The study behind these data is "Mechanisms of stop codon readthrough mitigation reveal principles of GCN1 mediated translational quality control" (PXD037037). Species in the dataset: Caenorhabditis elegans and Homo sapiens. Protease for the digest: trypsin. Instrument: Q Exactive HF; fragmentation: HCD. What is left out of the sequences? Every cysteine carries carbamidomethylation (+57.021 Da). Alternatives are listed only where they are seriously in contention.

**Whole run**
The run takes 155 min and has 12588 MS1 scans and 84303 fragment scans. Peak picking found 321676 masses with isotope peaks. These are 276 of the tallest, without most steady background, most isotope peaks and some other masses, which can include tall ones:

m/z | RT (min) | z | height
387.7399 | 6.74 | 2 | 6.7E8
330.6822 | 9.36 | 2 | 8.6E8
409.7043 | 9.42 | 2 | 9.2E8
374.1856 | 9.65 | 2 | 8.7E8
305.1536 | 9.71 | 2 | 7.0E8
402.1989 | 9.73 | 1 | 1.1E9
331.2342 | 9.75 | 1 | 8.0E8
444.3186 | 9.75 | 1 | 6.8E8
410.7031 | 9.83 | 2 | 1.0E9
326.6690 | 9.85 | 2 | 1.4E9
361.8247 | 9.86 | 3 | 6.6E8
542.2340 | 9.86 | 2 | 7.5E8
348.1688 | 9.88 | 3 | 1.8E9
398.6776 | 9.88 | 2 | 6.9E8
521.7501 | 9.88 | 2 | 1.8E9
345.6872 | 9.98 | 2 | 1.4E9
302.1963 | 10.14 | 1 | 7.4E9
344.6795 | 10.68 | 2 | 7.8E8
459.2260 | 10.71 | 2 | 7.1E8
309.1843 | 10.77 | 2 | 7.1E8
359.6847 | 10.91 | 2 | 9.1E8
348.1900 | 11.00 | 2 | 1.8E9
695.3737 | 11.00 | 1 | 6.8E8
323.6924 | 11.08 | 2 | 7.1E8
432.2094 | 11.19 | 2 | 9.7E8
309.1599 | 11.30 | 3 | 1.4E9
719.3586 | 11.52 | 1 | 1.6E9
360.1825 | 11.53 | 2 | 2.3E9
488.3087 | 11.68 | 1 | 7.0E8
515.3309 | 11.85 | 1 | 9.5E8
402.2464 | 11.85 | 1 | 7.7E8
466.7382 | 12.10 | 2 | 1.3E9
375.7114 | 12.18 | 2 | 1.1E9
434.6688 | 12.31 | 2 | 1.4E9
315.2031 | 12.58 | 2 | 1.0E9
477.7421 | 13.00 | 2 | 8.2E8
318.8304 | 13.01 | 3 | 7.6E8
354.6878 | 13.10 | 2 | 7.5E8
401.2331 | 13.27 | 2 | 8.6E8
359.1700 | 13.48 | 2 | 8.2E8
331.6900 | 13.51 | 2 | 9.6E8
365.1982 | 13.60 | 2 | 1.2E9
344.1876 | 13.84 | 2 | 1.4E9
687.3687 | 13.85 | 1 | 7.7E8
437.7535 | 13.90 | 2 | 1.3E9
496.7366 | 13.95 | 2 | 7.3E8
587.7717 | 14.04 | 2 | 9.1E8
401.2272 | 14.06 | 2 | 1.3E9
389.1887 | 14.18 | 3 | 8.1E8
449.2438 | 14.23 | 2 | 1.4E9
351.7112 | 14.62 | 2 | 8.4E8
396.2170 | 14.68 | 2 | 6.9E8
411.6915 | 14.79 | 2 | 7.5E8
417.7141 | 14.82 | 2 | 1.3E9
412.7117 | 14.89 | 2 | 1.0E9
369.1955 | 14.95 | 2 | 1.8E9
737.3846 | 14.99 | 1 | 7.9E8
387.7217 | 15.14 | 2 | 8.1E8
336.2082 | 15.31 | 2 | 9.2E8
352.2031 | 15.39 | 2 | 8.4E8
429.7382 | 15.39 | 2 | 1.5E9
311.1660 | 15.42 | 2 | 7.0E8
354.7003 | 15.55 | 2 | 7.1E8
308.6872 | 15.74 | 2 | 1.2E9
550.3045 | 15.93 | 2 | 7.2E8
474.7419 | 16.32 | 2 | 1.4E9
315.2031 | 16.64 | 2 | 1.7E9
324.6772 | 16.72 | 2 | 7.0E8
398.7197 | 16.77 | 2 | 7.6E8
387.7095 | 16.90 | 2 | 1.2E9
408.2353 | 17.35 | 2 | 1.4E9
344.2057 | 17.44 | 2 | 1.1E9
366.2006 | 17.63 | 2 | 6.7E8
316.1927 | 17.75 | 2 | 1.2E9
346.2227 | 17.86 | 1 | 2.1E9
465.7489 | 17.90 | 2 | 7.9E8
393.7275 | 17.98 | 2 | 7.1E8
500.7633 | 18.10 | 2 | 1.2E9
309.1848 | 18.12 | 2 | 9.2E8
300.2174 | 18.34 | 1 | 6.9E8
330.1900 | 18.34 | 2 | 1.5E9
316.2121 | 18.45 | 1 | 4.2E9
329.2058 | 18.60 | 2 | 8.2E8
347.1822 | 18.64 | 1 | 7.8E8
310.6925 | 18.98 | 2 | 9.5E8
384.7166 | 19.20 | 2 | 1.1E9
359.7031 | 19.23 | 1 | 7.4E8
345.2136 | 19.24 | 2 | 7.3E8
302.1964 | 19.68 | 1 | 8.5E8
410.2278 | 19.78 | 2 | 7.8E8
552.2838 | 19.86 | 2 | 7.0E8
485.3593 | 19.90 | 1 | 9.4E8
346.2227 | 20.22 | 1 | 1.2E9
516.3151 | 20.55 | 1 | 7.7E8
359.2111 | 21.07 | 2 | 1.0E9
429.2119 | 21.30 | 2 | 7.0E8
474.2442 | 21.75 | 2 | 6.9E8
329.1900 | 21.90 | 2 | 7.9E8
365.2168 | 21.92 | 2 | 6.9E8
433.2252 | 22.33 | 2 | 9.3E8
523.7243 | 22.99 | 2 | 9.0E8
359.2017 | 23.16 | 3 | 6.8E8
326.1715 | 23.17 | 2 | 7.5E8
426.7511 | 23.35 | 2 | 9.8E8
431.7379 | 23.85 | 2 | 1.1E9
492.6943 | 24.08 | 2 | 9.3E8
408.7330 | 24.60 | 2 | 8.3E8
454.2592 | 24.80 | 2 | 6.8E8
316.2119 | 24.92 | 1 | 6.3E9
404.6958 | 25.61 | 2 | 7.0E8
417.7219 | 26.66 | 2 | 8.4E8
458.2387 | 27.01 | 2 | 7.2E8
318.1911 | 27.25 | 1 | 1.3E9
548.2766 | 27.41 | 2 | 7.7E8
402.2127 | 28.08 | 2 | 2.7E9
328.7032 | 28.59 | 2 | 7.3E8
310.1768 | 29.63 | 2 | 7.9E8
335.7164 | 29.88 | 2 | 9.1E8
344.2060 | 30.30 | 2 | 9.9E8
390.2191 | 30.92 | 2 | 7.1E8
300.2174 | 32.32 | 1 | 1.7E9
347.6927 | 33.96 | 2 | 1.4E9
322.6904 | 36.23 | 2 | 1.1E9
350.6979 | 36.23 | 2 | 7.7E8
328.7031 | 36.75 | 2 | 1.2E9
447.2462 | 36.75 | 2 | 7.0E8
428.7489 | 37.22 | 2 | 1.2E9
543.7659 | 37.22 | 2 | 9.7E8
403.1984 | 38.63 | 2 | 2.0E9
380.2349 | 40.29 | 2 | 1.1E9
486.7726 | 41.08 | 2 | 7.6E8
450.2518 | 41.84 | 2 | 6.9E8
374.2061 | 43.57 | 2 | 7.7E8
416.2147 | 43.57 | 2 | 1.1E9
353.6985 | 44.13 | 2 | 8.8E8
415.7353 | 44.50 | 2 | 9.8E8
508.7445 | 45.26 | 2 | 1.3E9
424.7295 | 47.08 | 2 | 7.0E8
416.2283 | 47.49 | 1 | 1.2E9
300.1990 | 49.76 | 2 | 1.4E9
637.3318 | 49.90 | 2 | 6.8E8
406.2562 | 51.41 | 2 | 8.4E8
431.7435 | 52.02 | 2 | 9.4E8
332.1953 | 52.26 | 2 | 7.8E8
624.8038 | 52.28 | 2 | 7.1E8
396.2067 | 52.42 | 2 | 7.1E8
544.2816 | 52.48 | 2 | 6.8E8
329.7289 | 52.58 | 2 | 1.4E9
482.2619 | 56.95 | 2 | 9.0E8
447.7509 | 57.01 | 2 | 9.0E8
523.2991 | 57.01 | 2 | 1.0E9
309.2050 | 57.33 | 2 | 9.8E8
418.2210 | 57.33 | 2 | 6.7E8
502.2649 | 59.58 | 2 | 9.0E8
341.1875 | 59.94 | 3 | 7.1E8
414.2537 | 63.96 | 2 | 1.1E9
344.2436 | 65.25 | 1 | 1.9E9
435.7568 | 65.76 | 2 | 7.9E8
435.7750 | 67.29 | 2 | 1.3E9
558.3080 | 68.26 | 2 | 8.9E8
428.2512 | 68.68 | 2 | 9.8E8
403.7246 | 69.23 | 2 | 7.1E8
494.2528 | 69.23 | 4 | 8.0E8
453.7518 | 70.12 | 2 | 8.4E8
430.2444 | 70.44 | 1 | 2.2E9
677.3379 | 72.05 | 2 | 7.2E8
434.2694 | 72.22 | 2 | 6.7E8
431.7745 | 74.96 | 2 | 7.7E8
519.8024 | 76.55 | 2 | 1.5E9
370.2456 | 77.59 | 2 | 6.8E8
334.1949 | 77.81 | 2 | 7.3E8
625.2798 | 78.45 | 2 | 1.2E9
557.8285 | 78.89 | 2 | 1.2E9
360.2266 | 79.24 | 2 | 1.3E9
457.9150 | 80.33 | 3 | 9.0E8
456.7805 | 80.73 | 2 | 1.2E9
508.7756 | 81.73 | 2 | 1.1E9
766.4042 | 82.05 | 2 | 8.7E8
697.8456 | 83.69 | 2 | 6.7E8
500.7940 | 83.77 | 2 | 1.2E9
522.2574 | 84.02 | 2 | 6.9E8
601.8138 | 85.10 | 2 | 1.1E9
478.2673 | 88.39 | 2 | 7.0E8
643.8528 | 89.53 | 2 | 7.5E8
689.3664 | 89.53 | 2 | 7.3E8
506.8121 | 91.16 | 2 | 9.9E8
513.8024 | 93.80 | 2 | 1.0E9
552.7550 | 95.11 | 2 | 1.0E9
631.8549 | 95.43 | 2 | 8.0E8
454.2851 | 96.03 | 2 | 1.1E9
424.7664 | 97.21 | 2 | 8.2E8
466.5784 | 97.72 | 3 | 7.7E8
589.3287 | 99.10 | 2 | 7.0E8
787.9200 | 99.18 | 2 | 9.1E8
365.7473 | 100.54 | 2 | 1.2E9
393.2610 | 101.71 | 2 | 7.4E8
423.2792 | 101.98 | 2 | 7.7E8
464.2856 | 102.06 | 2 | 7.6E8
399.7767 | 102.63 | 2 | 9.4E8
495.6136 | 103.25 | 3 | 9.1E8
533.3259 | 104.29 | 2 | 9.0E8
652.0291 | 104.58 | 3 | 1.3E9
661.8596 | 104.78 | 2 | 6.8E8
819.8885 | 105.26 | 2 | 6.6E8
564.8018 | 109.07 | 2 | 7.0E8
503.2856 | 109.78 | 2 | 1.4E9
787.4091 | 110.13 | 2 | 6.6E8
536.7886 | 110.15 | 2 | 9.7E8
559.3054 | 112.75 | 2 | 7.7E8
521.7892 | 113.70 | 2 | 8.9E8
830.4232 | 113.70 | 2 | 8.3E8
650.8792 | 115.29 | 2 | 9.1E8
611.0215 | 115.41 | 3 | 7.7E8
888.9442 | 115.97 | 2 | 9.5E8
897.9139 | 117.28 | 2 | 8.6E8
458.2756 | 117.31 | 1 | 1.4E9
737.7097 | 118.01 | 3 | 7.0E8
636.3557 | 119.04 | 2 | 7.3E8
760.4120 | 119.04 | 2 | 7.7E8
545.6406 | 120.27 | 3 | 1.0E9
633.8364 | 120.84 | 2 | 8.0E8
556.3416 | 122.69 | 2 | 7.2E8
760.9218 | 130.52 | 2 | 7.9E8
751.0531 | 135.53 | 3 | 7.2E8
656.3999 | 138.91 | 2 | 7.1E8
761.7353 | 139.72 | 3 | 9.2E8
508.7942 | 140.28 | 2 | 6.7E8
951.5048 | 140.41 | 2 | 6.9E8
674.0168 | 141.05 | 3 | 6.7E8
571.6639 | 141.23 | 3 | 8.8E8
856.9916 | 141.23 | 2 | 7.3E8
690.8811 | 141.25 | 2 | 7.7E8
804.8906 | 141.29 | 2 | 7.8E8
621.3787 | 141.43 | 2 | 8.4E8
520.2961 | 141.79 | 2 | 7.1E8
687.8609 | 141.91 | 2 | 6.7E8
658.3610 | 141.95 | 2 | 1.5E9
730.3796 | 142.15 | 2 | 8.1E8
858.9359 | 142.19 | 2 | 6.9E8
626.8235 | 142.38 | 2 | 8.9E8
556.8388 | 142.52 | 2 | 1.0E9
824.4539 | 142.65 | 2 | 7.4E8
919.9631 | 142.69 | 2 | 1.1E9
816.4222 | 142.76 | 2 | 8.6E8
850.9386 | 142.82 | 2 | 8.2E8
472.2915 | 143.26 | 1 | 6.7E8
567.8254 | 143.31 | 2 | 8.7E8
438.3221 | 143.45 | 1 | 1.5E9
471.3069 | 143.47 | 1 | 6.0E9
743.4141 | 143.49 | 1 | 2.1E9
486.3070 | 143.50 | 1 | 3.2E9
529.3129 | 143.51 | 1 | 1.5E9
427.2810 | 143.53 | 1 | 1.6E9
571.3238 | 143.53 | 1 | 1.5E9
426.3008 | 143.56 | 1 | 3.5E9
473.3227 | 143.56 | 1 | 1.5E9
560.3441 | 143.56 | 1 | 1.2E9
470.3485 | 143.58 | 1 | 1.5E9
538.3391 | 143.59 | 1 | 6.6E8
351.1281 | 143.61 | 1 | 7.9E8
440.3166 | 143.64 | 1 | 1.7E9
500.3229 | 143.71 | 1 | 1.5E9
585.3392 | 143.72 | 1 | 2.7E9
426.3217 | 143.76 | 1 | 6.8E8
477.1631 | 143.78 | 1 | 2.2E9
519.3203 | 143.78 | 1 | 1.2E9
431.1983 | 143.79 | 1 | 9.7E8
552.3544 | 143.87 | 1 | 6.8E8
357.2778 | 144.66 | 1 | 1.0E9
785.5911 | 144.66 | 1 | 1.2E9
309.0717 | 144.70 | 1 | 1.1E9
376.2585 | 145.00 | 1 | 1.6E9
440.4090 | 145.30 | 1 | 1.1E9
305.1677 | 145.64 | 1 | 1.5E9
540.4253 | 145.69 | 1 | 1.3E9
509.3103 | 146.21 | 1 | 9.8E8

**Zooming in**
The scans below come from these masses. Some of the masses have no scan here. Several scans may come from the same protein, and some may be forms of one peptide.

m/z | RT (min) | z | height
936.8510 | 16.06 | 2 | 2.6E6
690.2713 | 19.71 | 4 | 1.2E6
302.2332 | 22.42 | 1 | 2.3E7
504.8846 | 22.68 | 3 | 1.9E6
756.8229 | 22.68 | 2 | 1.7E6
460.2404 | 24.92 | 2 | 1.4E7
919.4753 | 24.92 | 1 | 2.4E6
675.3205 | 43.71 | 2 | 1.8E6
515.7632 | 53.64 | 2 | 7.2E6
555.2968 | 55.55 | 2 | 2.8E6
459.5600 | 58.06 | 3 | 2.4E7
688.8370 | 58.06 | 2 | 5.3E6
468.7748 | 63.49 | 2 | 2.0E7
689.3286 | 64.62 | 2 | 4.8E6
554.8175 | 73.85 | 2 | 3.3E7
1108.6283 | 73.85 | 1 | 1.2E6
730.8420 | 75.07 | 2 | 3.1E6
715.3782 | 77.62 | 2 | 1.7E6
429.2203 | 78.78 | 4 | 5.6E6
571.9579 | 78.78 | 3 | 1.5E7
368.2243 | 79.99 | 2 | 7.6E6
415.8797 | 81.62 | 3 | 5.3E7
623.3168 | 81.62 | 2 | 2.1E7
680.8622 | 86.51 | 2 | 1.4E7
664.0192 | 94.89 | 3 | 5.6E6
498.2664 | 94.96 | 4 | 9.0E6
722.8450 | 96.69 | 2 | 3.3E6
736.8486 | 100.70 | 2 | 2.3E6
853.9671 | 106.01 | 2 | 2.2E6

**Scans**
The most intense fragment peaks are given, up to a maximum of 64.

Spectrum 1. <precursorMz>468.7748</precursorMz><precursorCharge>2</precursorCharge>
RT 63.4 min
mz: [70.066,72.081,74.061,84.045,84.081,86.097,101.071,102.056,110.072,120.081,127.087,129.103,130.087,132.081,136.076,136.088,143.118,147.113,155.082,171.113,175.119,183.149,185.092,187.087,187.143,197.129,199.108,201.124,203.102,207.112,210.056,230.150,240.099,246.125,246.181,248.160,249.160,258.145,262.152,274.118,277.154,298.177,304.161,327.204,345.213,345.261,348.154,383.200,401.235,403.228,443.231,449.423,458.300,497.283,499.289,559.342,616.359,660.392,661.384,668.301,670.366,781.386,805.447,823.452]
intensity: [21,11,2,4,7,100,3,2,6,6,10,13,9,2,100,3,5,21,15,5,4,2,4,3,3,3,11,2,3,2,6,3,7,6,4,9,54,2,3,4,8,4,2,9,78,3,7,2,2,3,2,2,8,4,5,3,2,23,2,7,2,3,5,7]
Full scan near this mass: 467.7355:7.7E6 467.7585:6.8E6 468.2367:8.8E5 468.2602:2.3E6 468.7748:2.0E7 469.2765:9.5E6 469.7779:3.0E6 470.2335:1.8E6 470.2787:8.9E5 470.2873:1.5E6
Call: LYTTLPTK
Assignment confidence: 99%
Protein: Eukaryotic translation initiation factor 3 subunit L (eif-3.L, Q95QW0)
Peak labels: 147.113 = y1 +K, 248.160 = y2 +T, 345.213 = y3 +P, 458.300 = y4 +L, 559.342 = y5 +T, 660.392 = y6 +T, 823.452 = y7 +Y, 277.154 = b2 +LY, 129.103 = y1-H2O, 130.087 = y1-NH3, 230.150 = y2-H2O, 327.204 = y3-H2O, 805.447 = y7-H2O, 403.228 = y7-H2O^2+, 249.160 = a2, 171.113 = PT-CO internal, 185.092 = TT-H2O internal, 199.108 = PT internal, 203.102 = TT internal, 70.066 = P immonium, 74.061 = T immonium, 84.081 = K-NH3 immonium, 86.097 = L/I immonium, 136.076 = Y immonium

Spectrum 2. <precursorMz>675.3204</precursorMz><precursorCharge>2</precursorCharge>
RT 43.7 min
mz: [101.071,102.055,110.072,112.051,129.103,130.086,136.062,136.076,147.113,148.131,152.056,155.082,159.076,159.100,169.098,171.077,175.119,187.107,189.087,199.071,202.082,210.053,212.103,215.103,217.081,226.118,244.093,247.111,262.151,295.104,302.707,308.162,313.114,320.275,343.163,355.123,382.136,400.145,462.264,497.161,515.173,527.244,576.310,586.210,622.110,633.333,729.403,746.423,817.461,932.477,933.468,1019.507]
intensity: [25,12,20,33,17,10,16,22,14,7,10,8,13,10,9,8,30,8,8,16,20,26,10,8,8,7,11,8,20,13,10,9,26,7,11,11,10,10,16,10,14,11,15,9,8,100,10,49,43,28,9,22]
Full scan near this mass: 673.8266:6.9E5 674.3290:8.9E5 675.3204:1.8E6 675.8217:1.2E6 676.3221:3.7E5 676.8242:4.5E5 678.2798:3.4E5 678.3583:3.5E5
Call: ESNSDALGNSISR
Assignment confidence: 99%
Protein: Secreted protein (CELE_Y41D4B.6, A0A3B1DQC8)
Peak labels: 175.119 = y1 +R, 262.151 = y2 +S, 462.264 = y4 +SI, 576.310 = y5 +N, 633.333 = y6 +G, 746.423 = y7 +L, 817.461 = y8 +A, 932.477 = y9 +D, 1019.507 = y10 +S, 217.081 = b2 +ES, 308.162 = y6-H2O^2+, 729.403 = y7-NH3, 199.071 = b2-H2O, 313.114 = b3-H2O, 400.145 = b4-H2O, 515.173 = b5-H2O, 586.210 = b6-H2O, 102.055 = a1, 189.087 = a2, 202.082 = SN internal

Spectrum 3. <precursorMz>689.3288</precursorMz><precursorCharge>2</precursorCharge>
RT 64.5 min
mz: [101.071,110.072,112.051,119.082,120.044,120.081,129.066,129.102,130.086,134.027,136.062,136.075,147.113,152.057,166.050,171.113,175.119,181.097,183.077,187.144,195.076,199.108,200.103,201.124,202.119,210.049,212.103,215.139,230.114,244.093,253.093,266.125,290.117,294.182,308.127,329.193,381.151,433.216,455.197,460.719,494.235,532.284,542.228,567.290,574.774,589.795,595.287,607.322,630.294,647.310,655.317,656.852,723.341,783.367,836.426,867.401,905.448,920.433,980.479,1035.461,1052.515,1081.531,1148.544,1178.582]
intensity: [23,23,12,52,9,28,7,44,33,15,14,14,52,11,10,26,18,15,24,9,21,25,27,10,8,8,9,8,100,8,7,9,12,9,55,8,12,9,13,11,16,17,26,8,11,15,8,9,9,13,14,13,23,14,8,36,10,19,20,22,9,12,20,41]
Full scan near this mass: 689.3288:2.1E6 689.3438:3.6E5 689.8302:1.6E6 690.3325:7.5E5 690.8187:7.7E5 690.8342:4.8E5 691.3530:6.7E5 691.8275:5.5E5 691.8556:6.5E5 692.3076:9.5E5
Call: unassigned

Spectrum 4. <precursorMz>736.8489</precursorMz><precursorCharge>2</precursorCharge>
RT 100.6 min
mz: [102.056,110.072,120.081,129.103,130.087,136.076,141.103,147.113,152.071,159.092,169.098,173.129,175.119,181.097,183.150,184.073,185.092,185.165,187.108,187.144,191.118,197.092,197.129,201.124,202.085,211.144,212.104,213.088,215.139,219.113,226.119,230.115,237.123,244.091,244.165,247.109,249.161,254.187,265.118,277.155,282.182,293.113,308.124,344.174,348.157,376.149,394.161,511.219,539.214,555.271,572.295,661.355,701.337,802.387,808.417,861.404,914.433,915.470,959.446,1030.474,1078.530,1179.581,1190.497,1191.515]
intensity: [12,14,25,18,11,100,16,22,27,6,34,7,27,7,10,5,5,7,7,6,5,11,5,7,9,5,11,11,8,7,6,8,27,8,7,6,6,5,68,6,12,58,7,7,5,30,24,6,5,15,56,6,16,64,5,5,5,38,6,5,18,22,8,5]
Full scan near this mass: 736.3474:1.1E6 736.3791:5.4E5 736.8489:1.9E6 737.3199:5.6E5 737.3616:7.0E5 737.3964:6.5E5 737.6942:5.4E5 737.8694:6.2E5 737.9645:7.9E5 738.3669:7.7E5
Call: YETYITEPNWR at M+1
Assignment confidence: 99%
Protein: Zasp-like motif domain-containing protein (pqn-22, H2KZA3)
Peak labels: 175.119 = y1 +R, 572.295 = y4 +PNW, 701.337 = y5 +E, 802.387 = y6 +T, 915.470 = y7 +I, 1078.530 = y8 +Y, 1179.581 = y9 +T, 293.113 = b2 +YE, 394.161 = b3 +T, 344.174 = y2-NH3, 555.271 = y4-NH3, 376.149 = b3-H2O, 539.214 = b4-H2O, 265.118 = a2, 187.144 = IT-CO internal, 197.129 = IT-H2O internal, 212.104 = PN internal, 215.139 = IT internal, 249.161 = YI-CO internal, 277.155 = YI internal, 102.056 = E immonium, 136.076 = Y immonium, 159.092 = W immonium

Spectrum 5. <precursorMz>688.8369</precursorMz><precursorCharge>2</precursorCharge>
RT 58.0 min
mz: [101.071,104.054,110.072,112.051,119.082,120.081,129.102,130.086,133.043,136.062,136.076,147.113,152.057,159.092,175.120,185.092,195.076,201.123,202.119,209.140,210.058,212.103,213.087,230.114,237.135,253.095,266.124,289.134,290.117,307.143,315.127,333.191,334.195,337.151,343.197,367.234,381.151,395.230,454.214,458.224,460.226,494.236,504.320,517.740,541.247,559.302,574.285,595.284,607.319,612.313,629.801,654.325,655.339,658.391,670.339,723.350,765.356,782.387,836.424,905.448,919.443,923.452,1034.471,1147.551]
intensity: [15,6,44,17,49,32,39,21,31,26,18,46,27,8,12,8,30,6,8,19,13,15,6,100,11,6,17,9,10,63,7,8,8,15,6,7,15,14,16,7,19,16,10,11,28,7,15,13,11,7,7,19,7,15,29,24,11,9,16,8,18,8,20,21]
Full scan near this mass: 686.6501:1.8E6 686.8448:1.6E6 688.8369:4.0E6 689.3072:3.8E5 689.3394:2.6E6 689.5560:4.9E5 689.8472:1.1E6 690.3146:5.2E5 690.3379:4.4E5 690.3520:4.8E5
Call: TQIDHQISFCK
Assignment confidence: 99%
Protein: Nematode cuticle collagen N-terminal domain-containing protein (col-95, Q86MP1)
Peak labels: 147.113 = y1 +K, 307.143 = y2 +C, 454.214 = y3 +F, 541.247 = y4 +S, 654.325 = y5 +I, 782.387 = y6 +Q, 919.443 = y7 +H, 460.226 = y7^2+, 1034.471 = y8 +D, 517.740 = y8^2+, 1147.551 = y9 +I, 574.285 = y9^2+, 230.114 = b2 +TQ, 343.197 = b3 +I, 458.224 = b4 +D, 595.284 = b5 +H, 723.350 = b6 +Q, 836.424 = b7 +I, 923.452 = b8 +S, 129.102 = y1-H2O, 130.086 = y1-NH3, 289.134 = y2-H2O, 290.117 = y2-NH3, 765.356 = y6-NH3, 629.801 = y10-NH3^2+, 212.103 = b2-H2O, 213.087 = b2-NH3, 905.448 = b8-H2O, 202.119 = a2, 201.123 = IS internal, 253.095 = DH internal, 266.124 = HQ internal, 381.151 = DHQ internal, 494.236 = QIDH internal, 101.071 = Q immonium, 110.072 = H immonium, 120.081 = F immonium, 133.043 = C(cam) immonium

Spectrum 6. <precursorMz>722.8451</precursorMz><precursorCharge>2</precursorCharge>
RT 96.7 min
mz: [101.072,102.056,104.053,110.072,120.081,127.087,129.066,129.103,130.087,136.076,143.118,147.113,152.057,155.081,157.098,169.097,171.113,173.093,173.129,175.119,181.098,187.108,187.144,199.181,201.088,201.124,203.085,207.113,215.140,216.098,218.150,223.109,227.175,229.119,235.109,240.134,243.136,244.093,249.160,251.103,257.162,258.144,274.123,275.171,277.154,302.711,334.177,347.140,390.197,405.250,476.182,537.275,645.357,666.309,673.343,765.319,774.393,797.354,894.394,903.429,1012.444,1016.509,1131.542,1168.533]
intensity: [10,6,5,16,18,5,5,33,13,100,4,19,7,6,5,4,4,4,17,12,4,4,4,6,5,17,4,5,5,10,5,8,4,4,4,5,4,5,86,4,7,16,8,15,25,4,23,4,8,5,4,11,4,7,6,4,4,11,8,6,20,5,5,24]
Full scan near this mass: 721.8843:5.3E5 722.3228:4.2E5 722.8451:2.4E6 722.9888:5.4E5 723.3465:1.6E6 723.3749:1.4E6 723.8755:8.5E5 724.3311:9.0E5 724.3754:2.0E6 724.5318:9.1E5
Call: YIGVSQMEFDQK
Assignment confidence: 99%
Protein: DnaJ homolog dnj-2 (dnj-2, Q17433)
Peak labels: 147.113 = y1 +K, 275.171 = y2 +Q, 390.197 = y3 +D, 666.309 = y5 +EF, 797.354 = y6 +M, 1012.444 = y8 +SQ, 1168.533 = y10 +GV, 277.154 = b2 +YI, 334.177 = b3 +G, 129.103 = y1-H2O, 130.087 = y1-NH3, 257.162 = y2-H2O, 258.144 = y2-NH3, 249.160 = a2, 143.118 = IG-CO internal, 157.098 = GV internal, 169.097 = VS-H2O internal, 171.113 = IG internal, 187.108 = VS internal, 216.098 = SQ internal, 244.093 = DQ internal, 347.140 = SQM internal, 476.182 = SQME internal, 101.072 = Q immonium, 102.056 = E immonium, 104.053 = M immonium, 120.081 = F immonium, 136.076 = Y immonium

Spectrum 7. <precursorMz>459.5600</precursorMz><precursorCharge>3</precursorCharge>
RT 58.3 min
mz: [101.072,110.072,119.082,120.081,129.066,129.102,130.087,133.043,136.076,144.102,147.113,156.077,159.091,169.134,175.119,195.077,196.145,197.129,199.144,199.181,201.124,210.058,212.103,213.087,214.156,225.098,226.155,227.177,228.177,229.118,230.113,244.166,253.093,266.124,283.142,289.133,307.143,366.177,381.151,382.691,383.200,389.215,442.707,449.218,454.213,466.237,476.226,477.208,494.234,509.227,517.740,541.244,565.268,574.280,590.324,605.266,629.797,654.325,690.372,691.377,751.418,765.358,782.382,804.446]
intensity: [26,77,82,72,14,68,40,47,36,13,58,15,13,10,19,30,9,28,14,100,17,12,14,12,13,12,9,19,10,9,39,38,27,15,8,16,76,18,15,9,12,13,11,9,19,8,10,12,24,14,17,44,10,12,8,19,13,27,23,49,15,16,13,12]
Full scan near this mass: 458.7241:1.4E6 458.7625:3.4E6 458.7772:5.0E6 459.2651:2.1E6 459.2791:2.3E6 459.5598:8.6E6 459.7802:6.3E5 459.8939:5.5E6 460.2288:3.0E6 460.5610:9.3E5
The same neutral mass as scan 5, at another charge and at about the same time. The peaks in common include that scan's y1, y2, y3, y4, y5, y6, y8^2+ and y9^2+.
Call: TQIDHQISFCK
Assignment confidence: 99%
Protein: Nematode cuticle collagen N-terminal domain-containing protein (col-95, Q86MP1)
Peak labels: 147.113 = y1 +K, 307.143 = y2 +C, 454.213 = y3 +F, 541.244 = y4 +S, 654.325 = y5 +I, 782.382 = y6 +Q, 517.740 = y8^2+ +DH, 574.280 = y9^2+ +I, 230.113 = b2 +TQ, 129.102 = y1-H2O, 130.087 = y1-NH3, 289.133 = y2-H2O, 765.358 = y6-NH3, 382.691 = y6-H2O^2+, 509.227 = y8-NH3^2+, 629.797 = y10-NH3^2+, 212.103 = b2-H2O, 213.087 = b2-NH3, 366.177 = IDH internal, 381.151 = DHQ internal, 494.234 = QIDH internal, 101.072 = Q immonium, 110.072 = H immonium, 120.081 = F immonium, 133.043 = C(cam) immonium

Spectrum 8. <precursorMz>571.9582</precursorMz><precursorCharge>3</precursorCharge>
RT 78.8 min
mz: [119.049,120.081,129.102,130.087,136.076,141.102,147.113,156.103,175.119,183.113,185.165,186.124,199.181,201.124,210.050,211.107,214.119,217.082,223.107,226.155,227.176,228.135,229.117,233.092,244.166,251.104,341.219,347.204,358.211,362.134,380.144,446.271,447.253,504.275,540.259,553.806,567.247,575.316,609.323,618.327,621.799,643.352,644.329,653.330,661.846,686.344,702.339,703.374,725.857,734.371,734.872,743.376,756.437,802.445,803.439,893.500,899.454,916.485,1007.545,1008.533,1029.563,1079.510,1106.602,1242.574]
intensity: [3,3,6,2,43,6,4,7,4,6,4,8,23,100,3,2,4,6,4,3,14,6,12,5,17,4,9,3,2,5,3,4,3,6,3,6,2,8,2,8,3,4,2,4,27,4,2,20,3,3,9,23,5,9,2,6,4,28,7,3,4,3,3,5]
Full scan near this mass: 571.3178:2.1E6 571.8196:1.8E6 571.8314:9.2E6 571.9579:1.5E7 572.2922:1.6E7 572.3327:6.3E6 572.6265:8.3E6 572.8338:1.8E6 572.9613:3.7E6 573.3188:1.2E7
Call: DIYSEVNHIRENPK
Assignment confidence: 99%
Protein: Nematode cuticle collagen N-terminal domain-containing protein (col-95, Q86MP1)
Peak labels: 147.113 = y1 +K, 244.166 = y2 +P, 358.211 = y3 +N, 643.352 = y5 +RE, 756.437 = y6 +I, 893.500 = y7 +H, 447.253 = y7^2+, 1007.545 = y8 +N, 504.275 = y8^2+, 1106.602 = y9 +V, 553.806 = y9^2+, 618.327 = y10^2+ +E, 661.846 = y11^2+ +S, 743.376 = y12^2+ +Y, 229.117 = b2 +DI, 129.102 = y1-H2O, 130.087 = y1-NH3, 226.155 = y2-H2O, 609.323 = y10-H2O^2+, 653.330 = y11-NH3^2+, 734.371 = y12-H2O^2+, 734.872 = y12-NH3^2+, 211.107 = b2-H2O, 201.124 = a2, 186.124 = VN-CO internal, 214.119 = VN internal, 217.082 = SE internal, 223.107 = YS-CO internal, 233.092 = YS-H2O internal, 251.104 = YS internal, 362.134 = YSE-H2O internal, 380.144 = YSE internal, 136.076 = Y immonium
Probably co-isolated: ILNVQEVTAR/2 at m/z 571.83, with 175.119 = y1, 227.176 = b2, 341.219 = b3, 347.204 = y3, 446.271 = y4, 575.316 = y5, 703.374 = y6, 802.445 = y7, 916.485 = y8, 1029.563 = y9

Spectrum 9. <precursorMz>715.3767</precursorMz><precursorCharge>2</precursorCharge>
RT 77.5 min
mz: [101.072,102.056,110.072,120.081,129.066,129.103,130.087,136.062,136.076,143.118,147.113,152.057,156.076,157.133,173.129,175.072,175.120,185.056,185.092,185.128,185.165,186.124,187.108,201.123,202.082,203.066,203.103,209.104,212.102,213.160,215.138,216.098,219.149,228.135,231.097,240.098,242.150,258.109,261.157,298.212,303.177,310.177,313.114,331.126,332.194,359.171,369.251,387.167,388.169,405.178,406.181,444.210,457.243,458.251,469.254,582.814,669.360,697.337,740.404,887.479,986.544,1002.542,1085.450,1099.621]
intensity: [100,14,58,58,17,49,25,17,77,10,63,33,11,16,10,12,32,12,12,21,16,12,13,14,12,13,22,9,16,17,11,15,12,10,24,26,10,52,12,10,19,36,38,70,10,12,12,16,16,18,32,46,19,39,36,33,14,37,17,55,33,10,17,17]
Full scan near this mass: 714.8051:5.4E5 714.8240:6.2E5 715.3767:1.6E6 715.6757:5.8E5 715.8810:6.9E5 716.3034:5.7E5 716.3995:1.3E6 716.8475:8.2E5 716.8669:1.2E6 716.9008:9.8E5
Call: DSQLVFATVHANK
Assignment confidence: 99%
Protein: Guanine nucleotide-binding protein alpha-7 subunit (gpa-7, Q21917)
Peak labels: 147.113 = y1 +K, 261.157 = y2 +N, 332.194 = y3 +A, 469.254 = y4 +H, 740.404 = y7 +ATV, 887.479 = y8 +F, 986.544 = y9 +V, 1099.621 = y10 +L, 203.066 = b2 +DS, 331.126 = b3 +Q, 444.210 = b4 +L, 129.103 = y1-H2O, 130.087 = y1-NH3, 185.056 = b2-H2O, 313.114 = b3-H2O, 175.072 = a2, 101.072 = Q immonium, 110.072 = H immonium, 120.081 = F immonium

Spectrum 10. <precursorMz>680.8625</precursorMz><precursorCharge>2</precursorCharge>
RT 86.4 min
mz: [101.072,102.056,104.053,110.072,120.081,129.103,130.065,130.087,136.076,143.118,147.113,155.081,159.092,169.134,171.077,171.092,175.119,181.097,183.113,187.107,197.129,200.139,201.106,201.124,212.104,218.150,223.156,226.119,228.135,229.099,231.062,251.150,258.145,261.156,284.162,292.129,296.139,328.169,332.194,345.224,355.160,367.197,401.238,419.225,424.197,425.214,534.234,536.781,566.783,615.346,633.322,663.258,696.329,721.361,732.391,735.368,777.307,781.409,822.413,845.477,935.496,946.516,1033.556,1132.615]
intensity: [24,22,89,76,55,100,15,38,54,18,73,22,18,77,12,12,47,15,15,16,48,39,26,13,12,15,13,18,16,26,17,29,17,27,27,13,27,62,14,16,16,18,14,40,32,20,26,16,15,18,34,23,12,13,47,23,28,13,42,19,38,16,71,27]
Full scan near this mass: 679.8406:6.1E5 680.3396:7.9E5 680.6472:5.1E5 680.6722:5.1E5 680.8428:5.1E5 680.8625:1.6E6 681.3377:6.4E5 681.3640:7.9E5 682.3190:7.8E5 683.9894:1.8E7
Call: MPVSTIVVDSANK
Assignment confidence: 99%
Protein: Splicing factor U2AF 65 kDa subunit (uaf-1, P90978)
Peak labels: 147.113 = y1 +K, 261.156 = y2 +N, 332.194 = y3 +A, 419.225 = y4 +S, 633.322 = y6 +VD, 732.391 = y7 +V, 845.477 = y8 +I, 946.516 = y9 +T, 1033.556 = y10 +S, 1132.615 = y11 +V, 615.346 = y12^2+ +P, 229.099 = b2 +MP, 328.169 = b3 +V, 129.103 = y1-H2O, 130.087 = y1-NH3, 201.106 = a2, 284.162 = PVS internal, 401.238 = VSTI internal, 104.053 = M immonium

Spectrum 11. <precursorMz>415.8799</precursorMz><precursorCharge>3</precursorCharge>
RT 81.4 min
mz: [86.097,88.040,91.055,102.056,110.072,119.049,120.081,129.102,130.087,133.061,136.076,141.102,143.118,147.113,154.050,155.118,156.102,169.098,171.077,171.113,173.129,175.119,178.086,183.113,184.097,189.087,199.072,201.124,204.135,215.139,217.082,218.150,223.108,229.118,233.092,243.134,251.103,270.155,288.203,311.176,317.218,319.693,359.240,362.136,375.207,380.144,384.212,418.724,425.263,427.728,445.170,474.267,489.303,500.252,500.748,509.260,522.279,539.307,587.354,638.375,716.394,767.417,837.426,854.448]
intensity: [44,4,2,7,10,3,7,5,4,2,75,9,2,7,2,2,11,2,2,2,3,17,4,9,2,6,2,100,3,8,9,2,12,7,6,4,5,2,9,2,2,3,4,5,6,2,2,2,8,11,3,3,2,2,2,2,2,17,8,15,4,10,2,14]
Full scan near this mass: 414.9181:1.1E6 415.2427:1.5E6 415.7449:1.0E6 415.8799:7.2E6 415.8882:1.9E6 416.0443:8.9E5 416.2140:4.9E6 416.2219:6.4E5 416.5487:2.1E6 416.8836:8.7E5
Compared with scan 8, this peptide measures about 468.23 Da lighter. Shared peaks include that scan's b2. Shifted by that mass, divided by the ion's charge: scan 8's y5 to 175.119 (y1 here), y6 to 288.203 (y2 here), y7 to 425.263 (y3 here), y8 to 539.307 (y4 here), y8^2+ to 270.155 (y4^2+ here).
Call: DIYSEVNHIR
Assignment confidence: 99%
Protein: Nematode cuticle collagen N-terminal domain-containing protein (col-95, Q86MP1)
Peak labels: 175.119 = y1 +R, 288.203 = y2 +I, 425.263 = y3 +H, 539.307 = y4 +N, 270.155 = y4^2+, 638.375 = y5 +V, 319.693 = y5^2+, 767.417 = y6 +E, 384.212 = y6^2+, 854.448 = y7 +S, 427.728 = y7^2+, 509.260 = y8^2+ +Y, 229.118 = b2 +DI, 522.279 = y4-NH3, 311.176 = y5-NH3^2+, 375.207 = y6-H2O^2+, 837.426 = y7-NH3, 418.724 = y7-H2O^2+, 500.252 = y8-H2O^2+, 500.748 = y8-NH3^2+, 88.040 = a1, 201.124 = a2, 189.087 = SE-CO internal, 199.072 = SE-H2O internal, 217.082 = SE internal, 223.108 = YS-CO internal, 233.092 = YS-H2O internal, 251.103 = YS internal, 362.136 = YSE-H2O internal, 380.144 = YSE internal, 86.097 = L/I immonium, 102.056 = E immonium, 110.072 = H immonium, 136.076 = Y immonium

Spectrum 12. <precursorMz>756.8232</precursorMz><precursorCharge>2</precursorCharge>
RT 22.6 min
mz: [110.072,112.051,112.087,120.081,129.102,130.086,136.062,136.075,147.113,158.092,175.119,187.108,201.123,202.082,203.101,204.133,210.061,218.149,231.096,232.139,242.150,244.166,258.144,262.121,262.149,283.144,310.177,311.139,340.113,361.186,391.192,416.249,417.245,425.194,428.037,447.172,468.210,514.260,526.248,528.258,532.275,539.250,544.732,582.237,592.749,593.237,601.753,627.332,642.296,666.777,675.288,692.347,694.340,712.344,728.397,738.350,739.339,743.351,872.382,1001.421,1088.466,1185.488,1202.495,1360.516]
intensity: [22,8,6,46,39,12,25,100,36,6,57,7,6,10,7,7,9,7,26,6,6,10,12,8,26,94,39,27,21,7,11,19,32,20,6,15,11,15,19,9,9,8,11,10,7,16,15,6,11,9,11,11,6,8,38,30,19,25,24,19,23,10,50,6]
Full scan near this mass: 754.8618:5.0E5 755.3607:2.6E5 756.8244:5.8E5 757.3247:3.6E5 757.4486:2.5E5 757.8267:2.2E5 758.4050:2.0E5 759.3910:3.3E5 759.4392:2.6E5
Call: YFNSEETNHESR
Assignment confidence: 99%
Protein: Zasp-like motif domain-containing protein (pqn-22, H2KZA3)
Peak labels: 175.119 = y1 +R, 262.149 = y2 +S, 391.192 = y3 +E, 528.258 = y4 +H, 642.296 = y5 +N, 743.351 = y6 +T, 872.382 = y7 +E, 1001.421 = y8 +E, 1088.466 = y9 +S, 544.732 = y9^2+, 1202.495 = y10 +N, 601.753 = y10^2+, 675.288 = y11^2+ +F, 311.139 = b2 +YF, 158.092 = y1-NH3, 1185.488 = y10-NH3, 592.749 = y10-H2O^2+, 593.237 = y10-NH3^2+, 666.777 = y11-NH3^2+, 283.144 = a2, 202.082 = NS internal, 203.101 = ET-CO internal, 231.096 = ET internal, 447.172 = SEET internal, 110.072 = H immonium, 112.087 = R-NH3 immonium, 120.081 = F immonium, 136.075 = Y immonium

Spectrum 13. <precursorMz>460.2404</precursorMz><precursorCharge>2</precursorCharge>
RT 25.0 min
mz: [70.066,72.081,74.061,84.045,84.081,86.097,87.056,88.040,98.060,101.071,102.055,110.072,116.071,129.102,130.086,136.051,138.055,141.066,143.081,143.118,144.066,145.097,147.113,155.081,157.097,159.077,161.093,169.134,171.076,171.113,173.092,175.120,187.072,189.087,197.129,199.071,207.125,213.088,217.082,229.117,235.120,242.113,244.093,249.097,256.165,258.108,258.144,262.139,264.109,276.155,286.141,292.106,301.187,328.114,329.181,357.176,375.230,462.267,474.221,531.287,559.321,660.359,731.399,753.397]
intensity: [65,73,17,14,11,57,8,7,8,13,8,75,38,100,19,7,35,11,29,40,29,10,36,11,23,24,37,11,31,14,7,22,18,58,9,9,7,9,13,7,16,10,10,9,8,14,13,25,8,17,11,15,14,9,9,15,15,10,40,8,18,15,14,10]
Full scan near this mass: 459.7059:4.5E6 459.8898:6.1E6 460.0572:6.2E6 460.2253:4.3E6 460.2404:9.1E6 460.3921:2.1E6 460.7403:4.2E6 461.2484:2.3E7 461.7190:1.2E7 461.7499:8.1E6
Call: TSPASTVEK
Assignment confidence: 98%
Protein: Post-GPI attachment to proteins factor 2-like (bus-24, Q9XWR3)
Peak labels: 147.113 = y1 +K, 276.155 = y2 +E, 375.230 = y3 +V, 731.399 = y7, 189.087 = b2 +TS, 286.141 = b3 +P, 357.176 = b4 +A, 129.102 = y1-H2O, 130.086 = y1-NH3, 171.076 = b2-H2O, 74.061 = a1, 161.093 = a2, 258.144 = a3, 329.181 = a4, 70.066 = P immonium, 72.081 = V immonium, 84.045 = E-H2O immonium, 84.081 = K-NH3 immonium, 102.055 = E immonium

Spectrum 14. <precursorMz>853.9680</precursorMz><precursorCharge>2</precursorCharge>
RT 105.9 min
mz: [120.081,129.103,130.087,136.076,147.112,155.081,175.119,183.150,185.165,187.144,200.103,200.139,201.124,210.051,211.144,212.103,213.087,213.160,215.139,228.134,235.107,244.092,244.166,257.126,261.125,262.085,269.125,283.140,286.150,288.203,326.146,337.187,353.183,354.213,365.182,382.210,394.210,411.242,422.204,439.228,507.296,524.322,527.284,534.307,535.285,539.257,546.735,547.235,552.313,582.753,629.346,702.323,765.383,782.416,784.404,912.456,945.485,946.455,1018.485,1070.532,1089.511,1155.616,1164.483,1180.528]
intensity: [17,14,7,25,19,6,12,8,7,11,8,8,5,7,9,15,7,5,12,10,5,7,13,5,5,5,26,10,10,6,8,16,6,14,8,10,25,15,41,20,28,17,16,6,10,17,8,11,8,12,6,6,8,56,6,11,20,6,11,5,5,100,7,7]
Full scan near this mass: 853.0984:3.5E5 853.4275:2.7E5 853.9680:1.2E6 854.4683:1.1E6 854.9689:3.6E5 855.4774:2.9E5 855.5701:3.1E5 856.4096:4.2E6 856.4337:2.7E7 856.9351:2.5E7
Call: IGPNGLPIYPGQQQPK
Assignment confidence: 90%
Protein: IST1 homolog (istr-1, G5ECX8)
Peak labels: 147.112 = y1 +K, 244.166 = y2 +P, 782.416 = y7, 945.485 = y8 +Y, 1155.616 = y10 +PI, 382.210 = b4, 439.228 = b5 +G, 552.313 = b6 +L, 129.103 = y1-H2O, 130.087 = y1-NH3, 354.213 = y3-H2O, 765.383 = y7-NH3, 365.182 = b4-NH3, 422.204 = b5-NH3, 534.307 = b6-H2O, 535.285 = b6-NH3, 524.322 = a6, 155.081 = GP internal, 183.150 = LP-CO internal, 211.144 = LP internal, 212.103 = PN internal, 257.126 = QQ internal, 261.125 = YP internal, 269.125 = GPN internal, 283.140 = PGQ internal, 326.146 = GPNG internal, 539.257 = PGQQQ internal, 136.076 = Y immonium

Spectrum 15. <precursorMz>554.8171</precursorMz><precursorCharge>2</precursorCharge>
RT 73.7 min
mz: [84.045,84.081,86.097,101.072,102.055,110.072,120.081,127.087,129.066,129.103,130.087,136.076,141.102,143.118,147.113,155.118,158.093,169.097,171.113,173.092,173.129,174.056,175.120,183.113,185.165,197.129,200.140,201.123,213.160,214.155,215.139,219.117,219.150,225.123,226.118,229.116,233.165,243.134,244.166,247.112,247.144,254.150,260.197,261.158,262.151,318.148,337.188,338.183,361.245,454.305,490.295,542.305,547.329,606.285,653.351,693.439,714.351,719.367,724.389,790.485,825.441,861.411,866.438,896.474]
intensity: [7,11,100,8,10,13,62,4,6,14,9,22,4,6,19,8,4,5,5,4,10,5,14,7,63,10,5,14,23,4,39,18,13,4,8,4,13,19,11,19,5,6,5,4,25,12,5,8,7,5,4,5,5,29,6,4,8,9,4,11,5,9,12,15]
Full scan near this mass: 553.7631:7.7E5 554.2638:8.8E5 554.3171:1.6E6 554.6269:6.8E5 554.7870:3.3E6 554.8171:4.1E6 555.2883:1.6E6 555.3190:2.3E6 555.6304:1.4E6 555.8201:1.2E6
Call: VIATAYETLK
Assignment confidence: 99%
Protein: DnaJ homolog dnj-2 (dnj-2, Q17433)
Peak labels: 147.113 = y1 +K, 260.197 = y2 +L, 361.245 = y3 +T, 653.351 = y5 +YE, 724.389 = y6 +A, 825.441 = y7 +T, 896.474 = y8 +A, 213.160 = b2 +VI, 129.103 = y1-H2O, 130.087 = y1-NH3, 185.165 = a2, 84.045 = E-H2O immonium, 84.081 = K-NH3 immonium, 86.097 = L/I immonium, 102.055 = E immonium, 136.076 = Y immonium

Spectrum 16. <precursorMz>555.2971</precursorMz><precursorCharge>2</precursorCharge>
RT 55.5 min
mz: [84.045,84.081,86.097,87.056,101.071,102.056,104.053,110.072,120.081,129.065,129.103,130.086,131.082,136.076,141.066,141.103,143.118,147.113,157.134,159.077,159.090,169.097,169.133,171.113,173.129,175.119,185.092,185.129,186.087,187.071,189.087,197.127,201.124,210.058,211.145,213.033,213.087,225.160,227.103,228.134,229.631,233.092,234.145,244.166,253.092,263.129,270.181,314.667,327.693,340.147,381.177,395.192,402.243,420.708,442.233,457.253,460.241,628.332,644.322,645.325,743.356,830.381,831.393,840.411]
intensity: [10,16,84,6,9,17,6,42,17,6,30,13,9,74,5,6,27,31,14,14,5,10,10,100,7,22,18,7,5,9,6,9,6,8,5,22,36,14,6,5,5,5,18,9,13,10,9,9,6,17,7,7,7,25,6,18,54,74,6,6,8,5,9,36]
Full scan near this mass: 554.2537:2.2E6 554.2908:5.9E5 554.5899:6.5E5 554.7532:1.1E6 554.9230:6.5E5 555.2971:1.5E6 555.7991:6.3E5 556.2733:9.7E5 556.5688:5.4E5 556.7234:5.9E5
Call: VAVPDPAPESK
Assignment confidence: 99%
Protein: Protein PFC0760c-like (CELE_T12D8.9, G5EFT0)
Peak labels: 147.113 = y1 +K, 234.145 = y2 +S, 460.241 = y4 +PE, 628.332 = y6 +PA, 314.667 = y6^2+, 743.356 = y7 +D, 840.411 = y8 +P, 420.708 = y8^2+, 171.113 = b2 +VA, 270.181 = b3 +V, 129.103 = y1-H2O, 130.086 = y1-NH3, 442.233 = y4-H2O, 143.118 = a2, 381.177 = PDPA internal, 395.192 = PAPE internal, 84.045 = E-H2O immonium, 84.081 = K-NH3 immonium, 102.056 = E immonium

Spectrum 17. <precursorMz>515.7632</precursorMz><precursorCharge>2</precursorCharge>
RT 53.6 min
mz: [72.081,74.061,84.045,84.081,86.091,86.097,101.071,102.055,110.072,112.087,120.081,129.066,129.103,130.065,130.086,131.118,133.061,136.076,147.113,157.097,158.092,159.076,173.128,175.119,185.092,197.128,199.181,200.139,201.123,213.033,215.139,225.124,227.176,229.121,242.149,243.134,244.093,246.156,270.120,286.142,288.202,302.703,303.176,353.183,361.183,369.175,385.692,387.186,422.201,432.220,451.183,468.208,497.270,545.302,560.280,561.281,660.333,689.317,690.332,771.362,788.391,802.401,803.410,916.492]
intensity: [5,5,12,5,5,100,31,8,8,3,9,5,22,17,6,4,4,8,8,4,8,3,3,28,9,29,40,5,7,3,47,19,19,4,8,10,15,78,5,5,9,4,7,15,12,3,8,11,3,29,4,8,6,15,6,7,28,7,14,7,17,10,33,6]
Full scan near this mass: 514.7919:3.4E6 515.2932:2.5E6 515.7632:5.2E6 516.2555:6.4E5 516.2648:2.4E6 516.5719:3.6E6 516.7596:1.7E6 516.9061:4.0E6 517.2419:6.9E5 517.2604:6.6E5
Call: ELQDIADAR
Assignment confidence: 99%
Protein: Protein PFC0760c-like (CELE_T12D8.9, G5EFT0)
Peak labels: 175.119 = y1 +R, 246.156 = y2 +A, 361.183 = y3 +D, 432.220 = y4 +A, 545.302 = y5 +I, 660.333 = y6 +D, 788.391 = y7 +Q, 243.134 = b2 +EL, 158.092 = y1-NH3, 771.362 = y7-NH3, 385.692 = y7-H2O^2+, 225.124 = b2-H2O, 353.183 = b3-H2O, 468.208 = b4-H2O, 102.055 = a1, 215.139 = a2, 242.149 = LQ internal, 244.093 = QD internal, 84.045 = E-H2O immonium, 86.097 = L/I immonium, 101.071 = Q immonium, 112.087 = R-NH3 immonium

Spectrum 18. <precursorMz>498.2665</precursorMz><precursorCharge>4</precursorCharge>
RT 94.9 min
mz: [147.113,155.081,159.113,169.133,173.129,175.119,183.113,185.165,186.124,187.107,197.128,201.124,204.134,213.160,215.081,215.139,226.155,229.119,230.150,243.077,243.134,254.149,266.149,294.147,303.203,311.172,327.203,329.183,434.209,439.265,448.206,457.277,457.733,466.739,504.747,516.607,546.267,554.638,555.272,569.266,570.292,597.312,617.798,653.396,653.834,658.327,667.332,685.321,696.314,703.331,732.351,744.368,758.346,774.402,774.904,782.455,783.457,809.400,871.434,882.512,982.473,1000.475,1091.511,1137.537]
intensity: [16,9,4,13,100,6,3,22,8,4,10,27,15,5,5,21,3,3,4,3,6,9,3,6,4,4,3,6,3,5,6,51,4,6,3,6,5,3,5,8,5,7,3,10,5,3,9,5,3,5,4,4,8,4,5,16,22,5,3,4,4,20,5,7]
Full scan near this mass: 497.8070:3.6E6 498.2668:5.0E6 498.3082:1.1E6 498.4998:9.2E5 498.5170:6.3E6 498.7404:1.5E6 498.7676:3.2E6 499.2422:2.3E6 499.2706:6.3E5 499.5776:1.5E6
Call: SLEIPRPYEDHPVPGVGK
Assignment confidence: 90%
Protein: Splicing factor U2AF 65 kDa subunit (uaf-1, P90978)
Peak labels: 147.113 = y1 +K, 204.134 = y2 +G, 303.203 = y3 +V, 457.277 = y5 +PG, 653.396 = y7 +PV, 327.203 = y7^2+, 774.402 = y14^2+, 516.607 = y14^3+, 597.312 = y16^3+ +EI, 201.124 = b2 +SL, 186.124 = y2-H2O, 187.107 = y2-NH3, 183.113 = b2-H2O, 173.129 = a2, 155.081 = PG internal, 169.133 = PV-CO internal, 197.128 = PV internal, 215.139 = LE-CO internal, 243.134 = LE internal, 254.149 = VPG internal, 311.172 = PGVG internal, 546.267 = RPYE internal, 758.346 = PRPYED internal, 774.904 = y14^2+ isotope

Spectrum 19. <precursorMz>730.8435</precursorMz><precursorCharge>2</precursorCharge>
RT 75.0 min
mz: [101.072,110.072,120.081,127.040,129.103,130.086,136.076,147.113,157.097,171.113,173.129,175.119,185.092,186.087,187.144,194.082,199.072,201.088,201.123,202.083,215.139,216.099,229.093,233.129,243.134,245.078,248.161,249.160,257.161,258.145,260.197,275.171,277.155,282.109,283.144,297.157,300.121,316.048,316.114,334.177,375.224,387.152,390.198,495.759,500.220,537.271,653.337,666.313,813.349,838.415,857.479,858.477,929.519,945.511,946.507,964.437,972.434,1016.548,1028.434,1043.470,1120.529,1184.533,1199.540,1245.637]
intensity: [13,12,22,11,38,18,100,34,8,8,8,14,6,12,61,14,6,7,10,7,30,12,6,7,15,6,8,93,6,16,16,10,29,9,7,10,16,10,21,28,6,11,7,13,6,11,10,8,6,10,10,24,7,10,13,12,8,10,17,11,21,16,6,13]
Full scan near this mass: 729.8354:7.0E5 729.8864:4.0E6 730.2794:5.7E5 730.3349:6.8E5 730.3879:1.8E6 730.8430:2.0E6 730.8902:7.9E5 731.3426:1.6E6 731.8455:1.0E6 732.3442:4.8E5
Compared with scan 6, this peptide measures about 16.00 Da heavier. Recurring here: scan 6's b2, b3, y1, y2, y3 and y5. Moved by the same mass: that scan's y6 to 813.349, y8 to 1028.434, y10 to 1184.533.
Call: YIGVSQM[Oxidation]EFDQK
Assignment confidence: 99%
Protein: DnaJ homolog dnj-2 (dnj-2, Q17433)
Peak labels: 147.113 = y1 +K, 275.171 = y2 +Q, 390.198 = y3 +D, 537.271 = y4 +F, 666.313 = y5 +E, 813.349 = y6 +M[Oxidation], 1028.434 = y8 +SQ, 1184.533 = y10 +GV, 277.155 = b2 +YI, 334.177 = b3 +G, 129.103 = y1-H2O, 130.086 = y1-NH3, 257.161 = y2-H2O, 258.145 = y2-NH3, 964.437 = y8-CH4SO, 1120.529 = y10-CH4SO, 249.160 = a2, 157.097 = GV internal, 171.113 = IG internal, 216.099 = SQ internal, 101.072 = Q immonium, 120.081 = F immonium, 136.076 = Y immonium

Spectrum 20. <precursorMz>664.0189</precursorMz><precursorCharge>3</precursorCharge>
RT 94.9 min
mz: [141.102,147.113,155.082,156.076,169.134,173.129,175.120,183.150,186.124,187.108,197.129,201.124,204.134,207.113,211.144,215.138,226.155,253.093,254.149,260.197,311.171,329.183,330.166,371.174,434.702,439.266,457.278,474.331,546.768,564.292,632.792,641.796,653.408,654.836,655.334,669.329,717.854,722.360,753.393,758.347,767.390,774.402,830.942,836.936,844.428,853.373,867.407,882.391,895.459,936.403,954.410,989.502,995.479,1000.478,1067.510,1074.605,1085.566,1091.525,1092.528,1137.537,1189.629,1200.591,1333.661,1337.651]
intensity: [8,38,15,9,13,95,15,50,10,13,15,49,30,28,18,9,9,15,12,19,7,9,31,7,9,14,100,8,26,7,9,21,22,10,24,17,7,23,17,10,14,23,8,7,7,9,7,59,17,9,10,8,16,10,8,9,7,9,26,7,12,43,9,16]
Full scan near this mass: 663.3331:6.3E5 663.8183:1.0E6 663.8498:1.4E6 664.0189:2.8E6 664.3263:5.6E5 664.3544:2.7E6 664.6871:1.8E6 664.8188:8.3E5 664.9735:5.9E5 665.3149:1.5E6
Same neutral mass as scan 18, at another charge and at about the same time. The peaks in common include that scan's b2, y1, y2, y5 and y14^2+.
Call: SLEIPRPYEDHPVPGVGK
Assignment confidence: 99%
Protein: Splicing factor U2AF 65 kDa subunit (uaf-1, P90978)
Peak labels: 147.113 = y1 +K, 204.134 = y2 +G, 457.278 = y5 +PGV, 774.402 = y14^2+, 830.942 = y15^2+ +I, 895.459 = y16^2+ +E, 201.124 = b2 +SL, 330.166 = b3 +E, 1085.566 = b9, 1200.591 = b10 +D, 1337.651 = b11 +H, 669.329 = b11^2+, 717.854 = b12^2+ +P, 767.390 = b13^2+ +V, 844.428 = b15^2+ +PG, 186.124 = y2-H2O, 187.108 = y2-NH3, 173.129 = a2, 155.082 = PG internal, 169.134 = PV-CO internal, 183.150 = IP-CO internal, 197.129 = PV internal, 211.144 = IP internal, 253.093 = DH internal, 254.149 = VPG internal, 311.171 = PGVG internal, 758.347 = PRPYED internal

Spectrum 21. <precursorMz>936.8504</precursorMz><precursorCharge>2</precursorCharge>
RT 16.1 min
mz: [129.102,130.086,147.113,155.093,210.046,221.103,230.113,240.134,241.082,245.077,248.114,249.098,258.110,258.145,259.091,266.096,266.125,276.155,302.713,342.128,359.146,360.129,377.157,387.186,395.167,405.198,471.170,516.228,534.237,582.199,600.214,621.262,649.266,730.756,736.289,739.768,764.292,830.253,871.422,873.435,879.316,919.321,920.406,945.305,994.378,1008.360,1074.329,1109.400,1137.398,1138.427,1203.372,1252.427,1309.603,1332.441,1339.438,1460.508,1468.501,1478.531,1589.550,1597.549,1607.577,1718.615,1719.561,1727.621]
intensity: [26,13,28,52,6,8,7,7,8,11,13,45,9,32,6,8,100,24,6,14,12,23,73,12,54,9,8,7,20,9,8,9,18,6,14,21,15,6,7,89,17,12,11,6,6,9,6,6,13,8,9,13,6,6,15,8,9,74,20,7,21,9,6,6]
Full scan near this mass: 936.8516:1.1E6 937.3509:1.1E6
Call: HQEPEDEEDDDEEEK
Assignment confidence: 99%
Protein: Protein PFC0760c-like (CELE_T12D8.9, G5EFT0)
Peak labels: 147.113 = y1 +K, 276.155 = y2 +E, 405.198 = y3 +E, 534.237 = y4 +E, 649.266 = y5 +D, 764.292 = y6 +D, 879.316 = y7 +D, 1008.360 = y8 +E, 1137.398 = y9 +E, 1252.427 = y10 +D, 1478.531 = y12 +PE, 739.768 = y12^2+, 1607.577 = y13 +E, 266.125 = b2 +HQ, 395.167 = b3 +E, 621.262 = b5 +PE, 736.289 = b6 +D, 994.378 = b8 +EE, 1109.400 = b9 +D, 1339.438 = b11 +DD, 1468.501 = b12 +E, 1597.549 = b13 +E, 129.102 = y1-H2O, 130.086 = y1-NH3, 258.145 = y2-H2O, 387.186 = y3-H2O, 516.228 = y4-H2O, 1460.508 = y12-H2O, 730.756 = y12-H2O^2+, 1589.550 = y13-H2O, 1718.615 = y14-NH3, 248.114 = b2-H2O, 249.098 = b2-NH3, 377.157 = b3-H2O, 230.113 = QE-CO internal, 241.082 = EE-H2O internal, 245.077 = ED internal, 258.110 = QE internal, 259.091 = EE internal, 342.128 = PED internal, 471.170 = EPED internal, 600.214 = PEDEE internal

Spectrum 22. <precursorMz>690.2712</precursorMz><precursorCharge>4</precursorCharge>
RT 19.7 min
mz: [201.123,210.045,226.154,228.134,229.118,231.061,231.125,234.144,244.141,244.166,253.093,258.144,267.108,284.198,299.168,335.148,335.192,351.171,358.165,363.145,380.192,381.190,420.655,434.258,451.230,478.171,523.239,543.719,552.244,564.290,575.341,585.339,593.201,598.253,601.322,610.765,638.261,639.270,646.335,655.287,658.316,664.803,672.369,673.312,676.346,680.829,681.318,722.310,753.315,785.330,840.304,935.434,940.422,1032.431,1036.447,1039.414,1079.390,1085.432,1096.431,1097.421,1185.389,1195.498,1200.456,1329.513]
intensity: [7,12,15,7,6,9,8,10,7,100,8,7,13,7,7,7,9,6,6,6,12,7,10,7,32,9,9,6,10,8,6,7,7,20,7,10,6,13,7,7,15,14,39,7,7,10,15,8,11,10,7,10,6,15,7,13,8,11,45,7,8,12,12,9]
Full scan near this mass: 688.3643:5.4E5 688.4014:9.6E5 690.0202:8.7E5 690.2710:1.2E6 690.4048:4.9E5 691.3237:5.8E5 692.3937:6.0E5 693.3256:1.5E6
Call: KHDNDDDDDDEDGNEFDNRHDPK at M+1
Assignment confidence: 90%
Protein: Protein PFC0760c-like (CELE_T12D8.9, G5EFT0)
Peak labels: 244.166 = y2 +PK, 664.803 = y11^2+, 722.310 = y12^2+ +D, 381.190 = b3 +KHD, 363.145 = b6^2+ +NDD, 840.304 = b7 +D, 420.655 = b7^2+, 478.171 = b8^2+ +D, 1185.389 = b10 +DD, 593.201 = b10^2+, 226.154 = y2-H2O, 523.239 = DNRH internal

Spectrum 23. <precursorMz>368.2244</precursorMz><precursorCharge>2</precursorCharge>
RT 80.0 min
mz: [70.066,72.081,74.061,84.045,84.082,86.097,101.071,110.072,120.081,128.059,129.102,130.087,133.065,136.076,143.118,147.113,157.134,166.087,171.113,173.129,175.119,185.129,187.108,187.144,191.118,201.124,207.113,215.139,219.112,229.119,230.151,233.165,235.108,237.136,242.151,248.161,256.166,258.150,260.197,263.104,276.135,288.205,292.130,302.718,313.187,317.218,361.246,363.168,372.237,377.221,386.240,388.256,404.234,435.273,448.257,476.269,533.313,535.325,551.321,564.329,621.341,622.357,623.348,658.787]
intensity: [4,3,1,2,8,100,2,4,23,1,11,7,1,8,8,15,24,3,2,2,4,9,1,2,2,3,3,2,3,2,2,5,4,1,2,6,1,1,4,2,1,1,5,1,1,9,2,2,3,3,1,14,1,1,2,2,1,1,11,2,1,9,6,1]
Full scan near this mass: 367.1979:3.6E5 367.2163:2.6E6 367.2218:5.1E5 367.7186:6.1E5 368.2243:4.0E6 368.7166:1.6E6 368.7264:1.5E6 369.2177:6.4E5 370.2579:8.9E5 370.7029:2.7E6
Call: LAYALGK
Assignment confidence: 80%
Protein: Sorting nexin-20 (SNX20, Q7Z614, Homo sapiens), if the peptide is right
Peak labels: 147.113 = y1 +K, 317.218 = y3 +LG, 388.256 = y4 +A, 551.321 = y5 +Y, 622.357 = y6 +A, 185.129 = b2 +LA, 129.102 = y1-H2O, 130.087 = y1-NH3, 187.108 = y2-NH3, 157.134 = a2, 143.118 = LG-CO internal, 171.113 = LG internal, 207.113 = AY-CO internal, 235.108 = AY internal, 242.151 = ALG internal, 84.082 = K-NH3 immonium, 86.097 = L/I immonium, 136.076 = Y immonium

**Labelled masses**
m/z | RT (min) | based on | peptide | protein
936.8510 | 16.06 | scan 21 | HQEPEDEEDDDEEEK | Protein PFC0760c-like (G5EFT0)
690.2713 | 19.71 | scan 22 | KHDNDDDDDDEDGNEFDNRHDPK at M+1 | Protein PFC0760c-like (G5EFT0)
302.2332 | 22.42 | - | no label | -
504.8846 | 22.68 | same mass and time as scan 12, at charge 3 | YFNSEETNHESR | pqn-22
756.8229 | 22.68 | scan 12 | YFNSEETNHESR | pqn-22
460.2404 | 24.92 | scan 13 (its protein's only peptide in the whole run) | TSPASTVEK | bus-24 (rests on one peptide)
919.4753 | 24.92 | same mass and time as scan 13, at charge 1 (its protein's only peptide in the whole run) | TSPASTVEK | bus-24 (rests on one peptide)
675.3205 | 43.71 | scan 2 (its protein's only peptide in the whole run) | ESNSDALGNSISR | Secreted protein (A0A3B1DQC8) (rests on one peptide)
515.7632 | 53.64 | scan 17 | ELQDIADAR | Protein PFC0760c-like (G5EFT0)
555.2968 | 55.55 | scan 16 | VAVPDPAPESK | Protein PFC0760c-like (G5EFT0)
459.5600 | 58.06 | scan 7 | TQIDHQISFCK | col-95
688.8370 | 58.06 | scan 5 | TQIDHQISFCK | col-95
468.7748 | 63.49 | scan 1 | LYTTLPTK | eif-3.L
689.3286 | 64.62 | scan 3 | no label | -
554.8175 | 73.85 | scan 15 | VIATAYETLK | dnj-2
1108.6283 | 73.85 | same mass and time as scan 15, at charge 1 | VIATAYETLK | dnj-2
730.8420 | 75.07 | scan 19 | YIGVSQM[Oxidation]EFDQK | dnj-2
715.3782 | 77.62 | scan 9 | DSQLVFATVHANK | gpa-7
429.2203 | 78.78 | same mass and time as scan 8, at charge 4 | DIYSEVNHIRENPK | col-95
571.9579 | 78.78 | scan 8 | DIYSEVNHIRENPK | col-95
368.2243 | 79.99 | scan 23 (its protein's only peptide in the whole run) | LAYALGK (uncertain) | SNX20, if the peptide is right (rests on one peptide)
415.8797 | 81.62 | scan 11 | DIYSEVNHIR | col-95
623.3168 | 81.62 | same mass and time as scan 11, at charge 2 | DIYSEVNHIR | col-95
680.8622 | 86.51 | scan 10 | MPVSTIVVDSANK | uaf-1
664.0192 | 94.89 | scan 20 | SLEIPRPYEDHPVPGVGK | uaf-1
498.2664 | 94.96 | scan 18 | SLEIPRPYEDHPVPGVGK | uaf-1
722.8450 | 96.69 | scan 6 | YIGVSQMEFDQK | dnj-2
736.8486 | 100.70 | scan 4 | YETYITEPNWR at M+1 | pqn-22
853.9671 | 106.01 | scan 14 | IGPNGLPIYPGQQQPK | istr-1

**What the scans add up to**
- Scans 4 and 12: 2 peptides of Zasp-like motif domain-containing protein (pqn-22, H2KZA3). These scans cover residues 486-496 and 787-798 of its 1165 residues.
- Scans 5, 7, 8 and 11: 3 peptides of Nematode cuticle collagen N-terminal domain-containing protein (col-95, Q86MP1). These scans cover residues 44-54 and 59-72 of its 309 residues.
- Scans 6, 15 and 19: 2 peptides of DnaJ homolog dnj-2 (dnj-2, Q17433). These scans cover residues 84-93 and 266-277 of its 337 residues.
- Scans 10, 18 and 20: 2 peptides of Splicing factor U2AF 65 kDa subunit (uaf-1, P90978). These scans cover residues 280-292 and 436-453 of its 496 residues.
- Scans 16, 17, 21 and 22: 4 peptides of Protein PFC0760c-like (CELE_T12D8.9, G5EFT0). These scans cover residues 221-243, 628-636, 729-739 and 1058-1072 of its 1183 residues.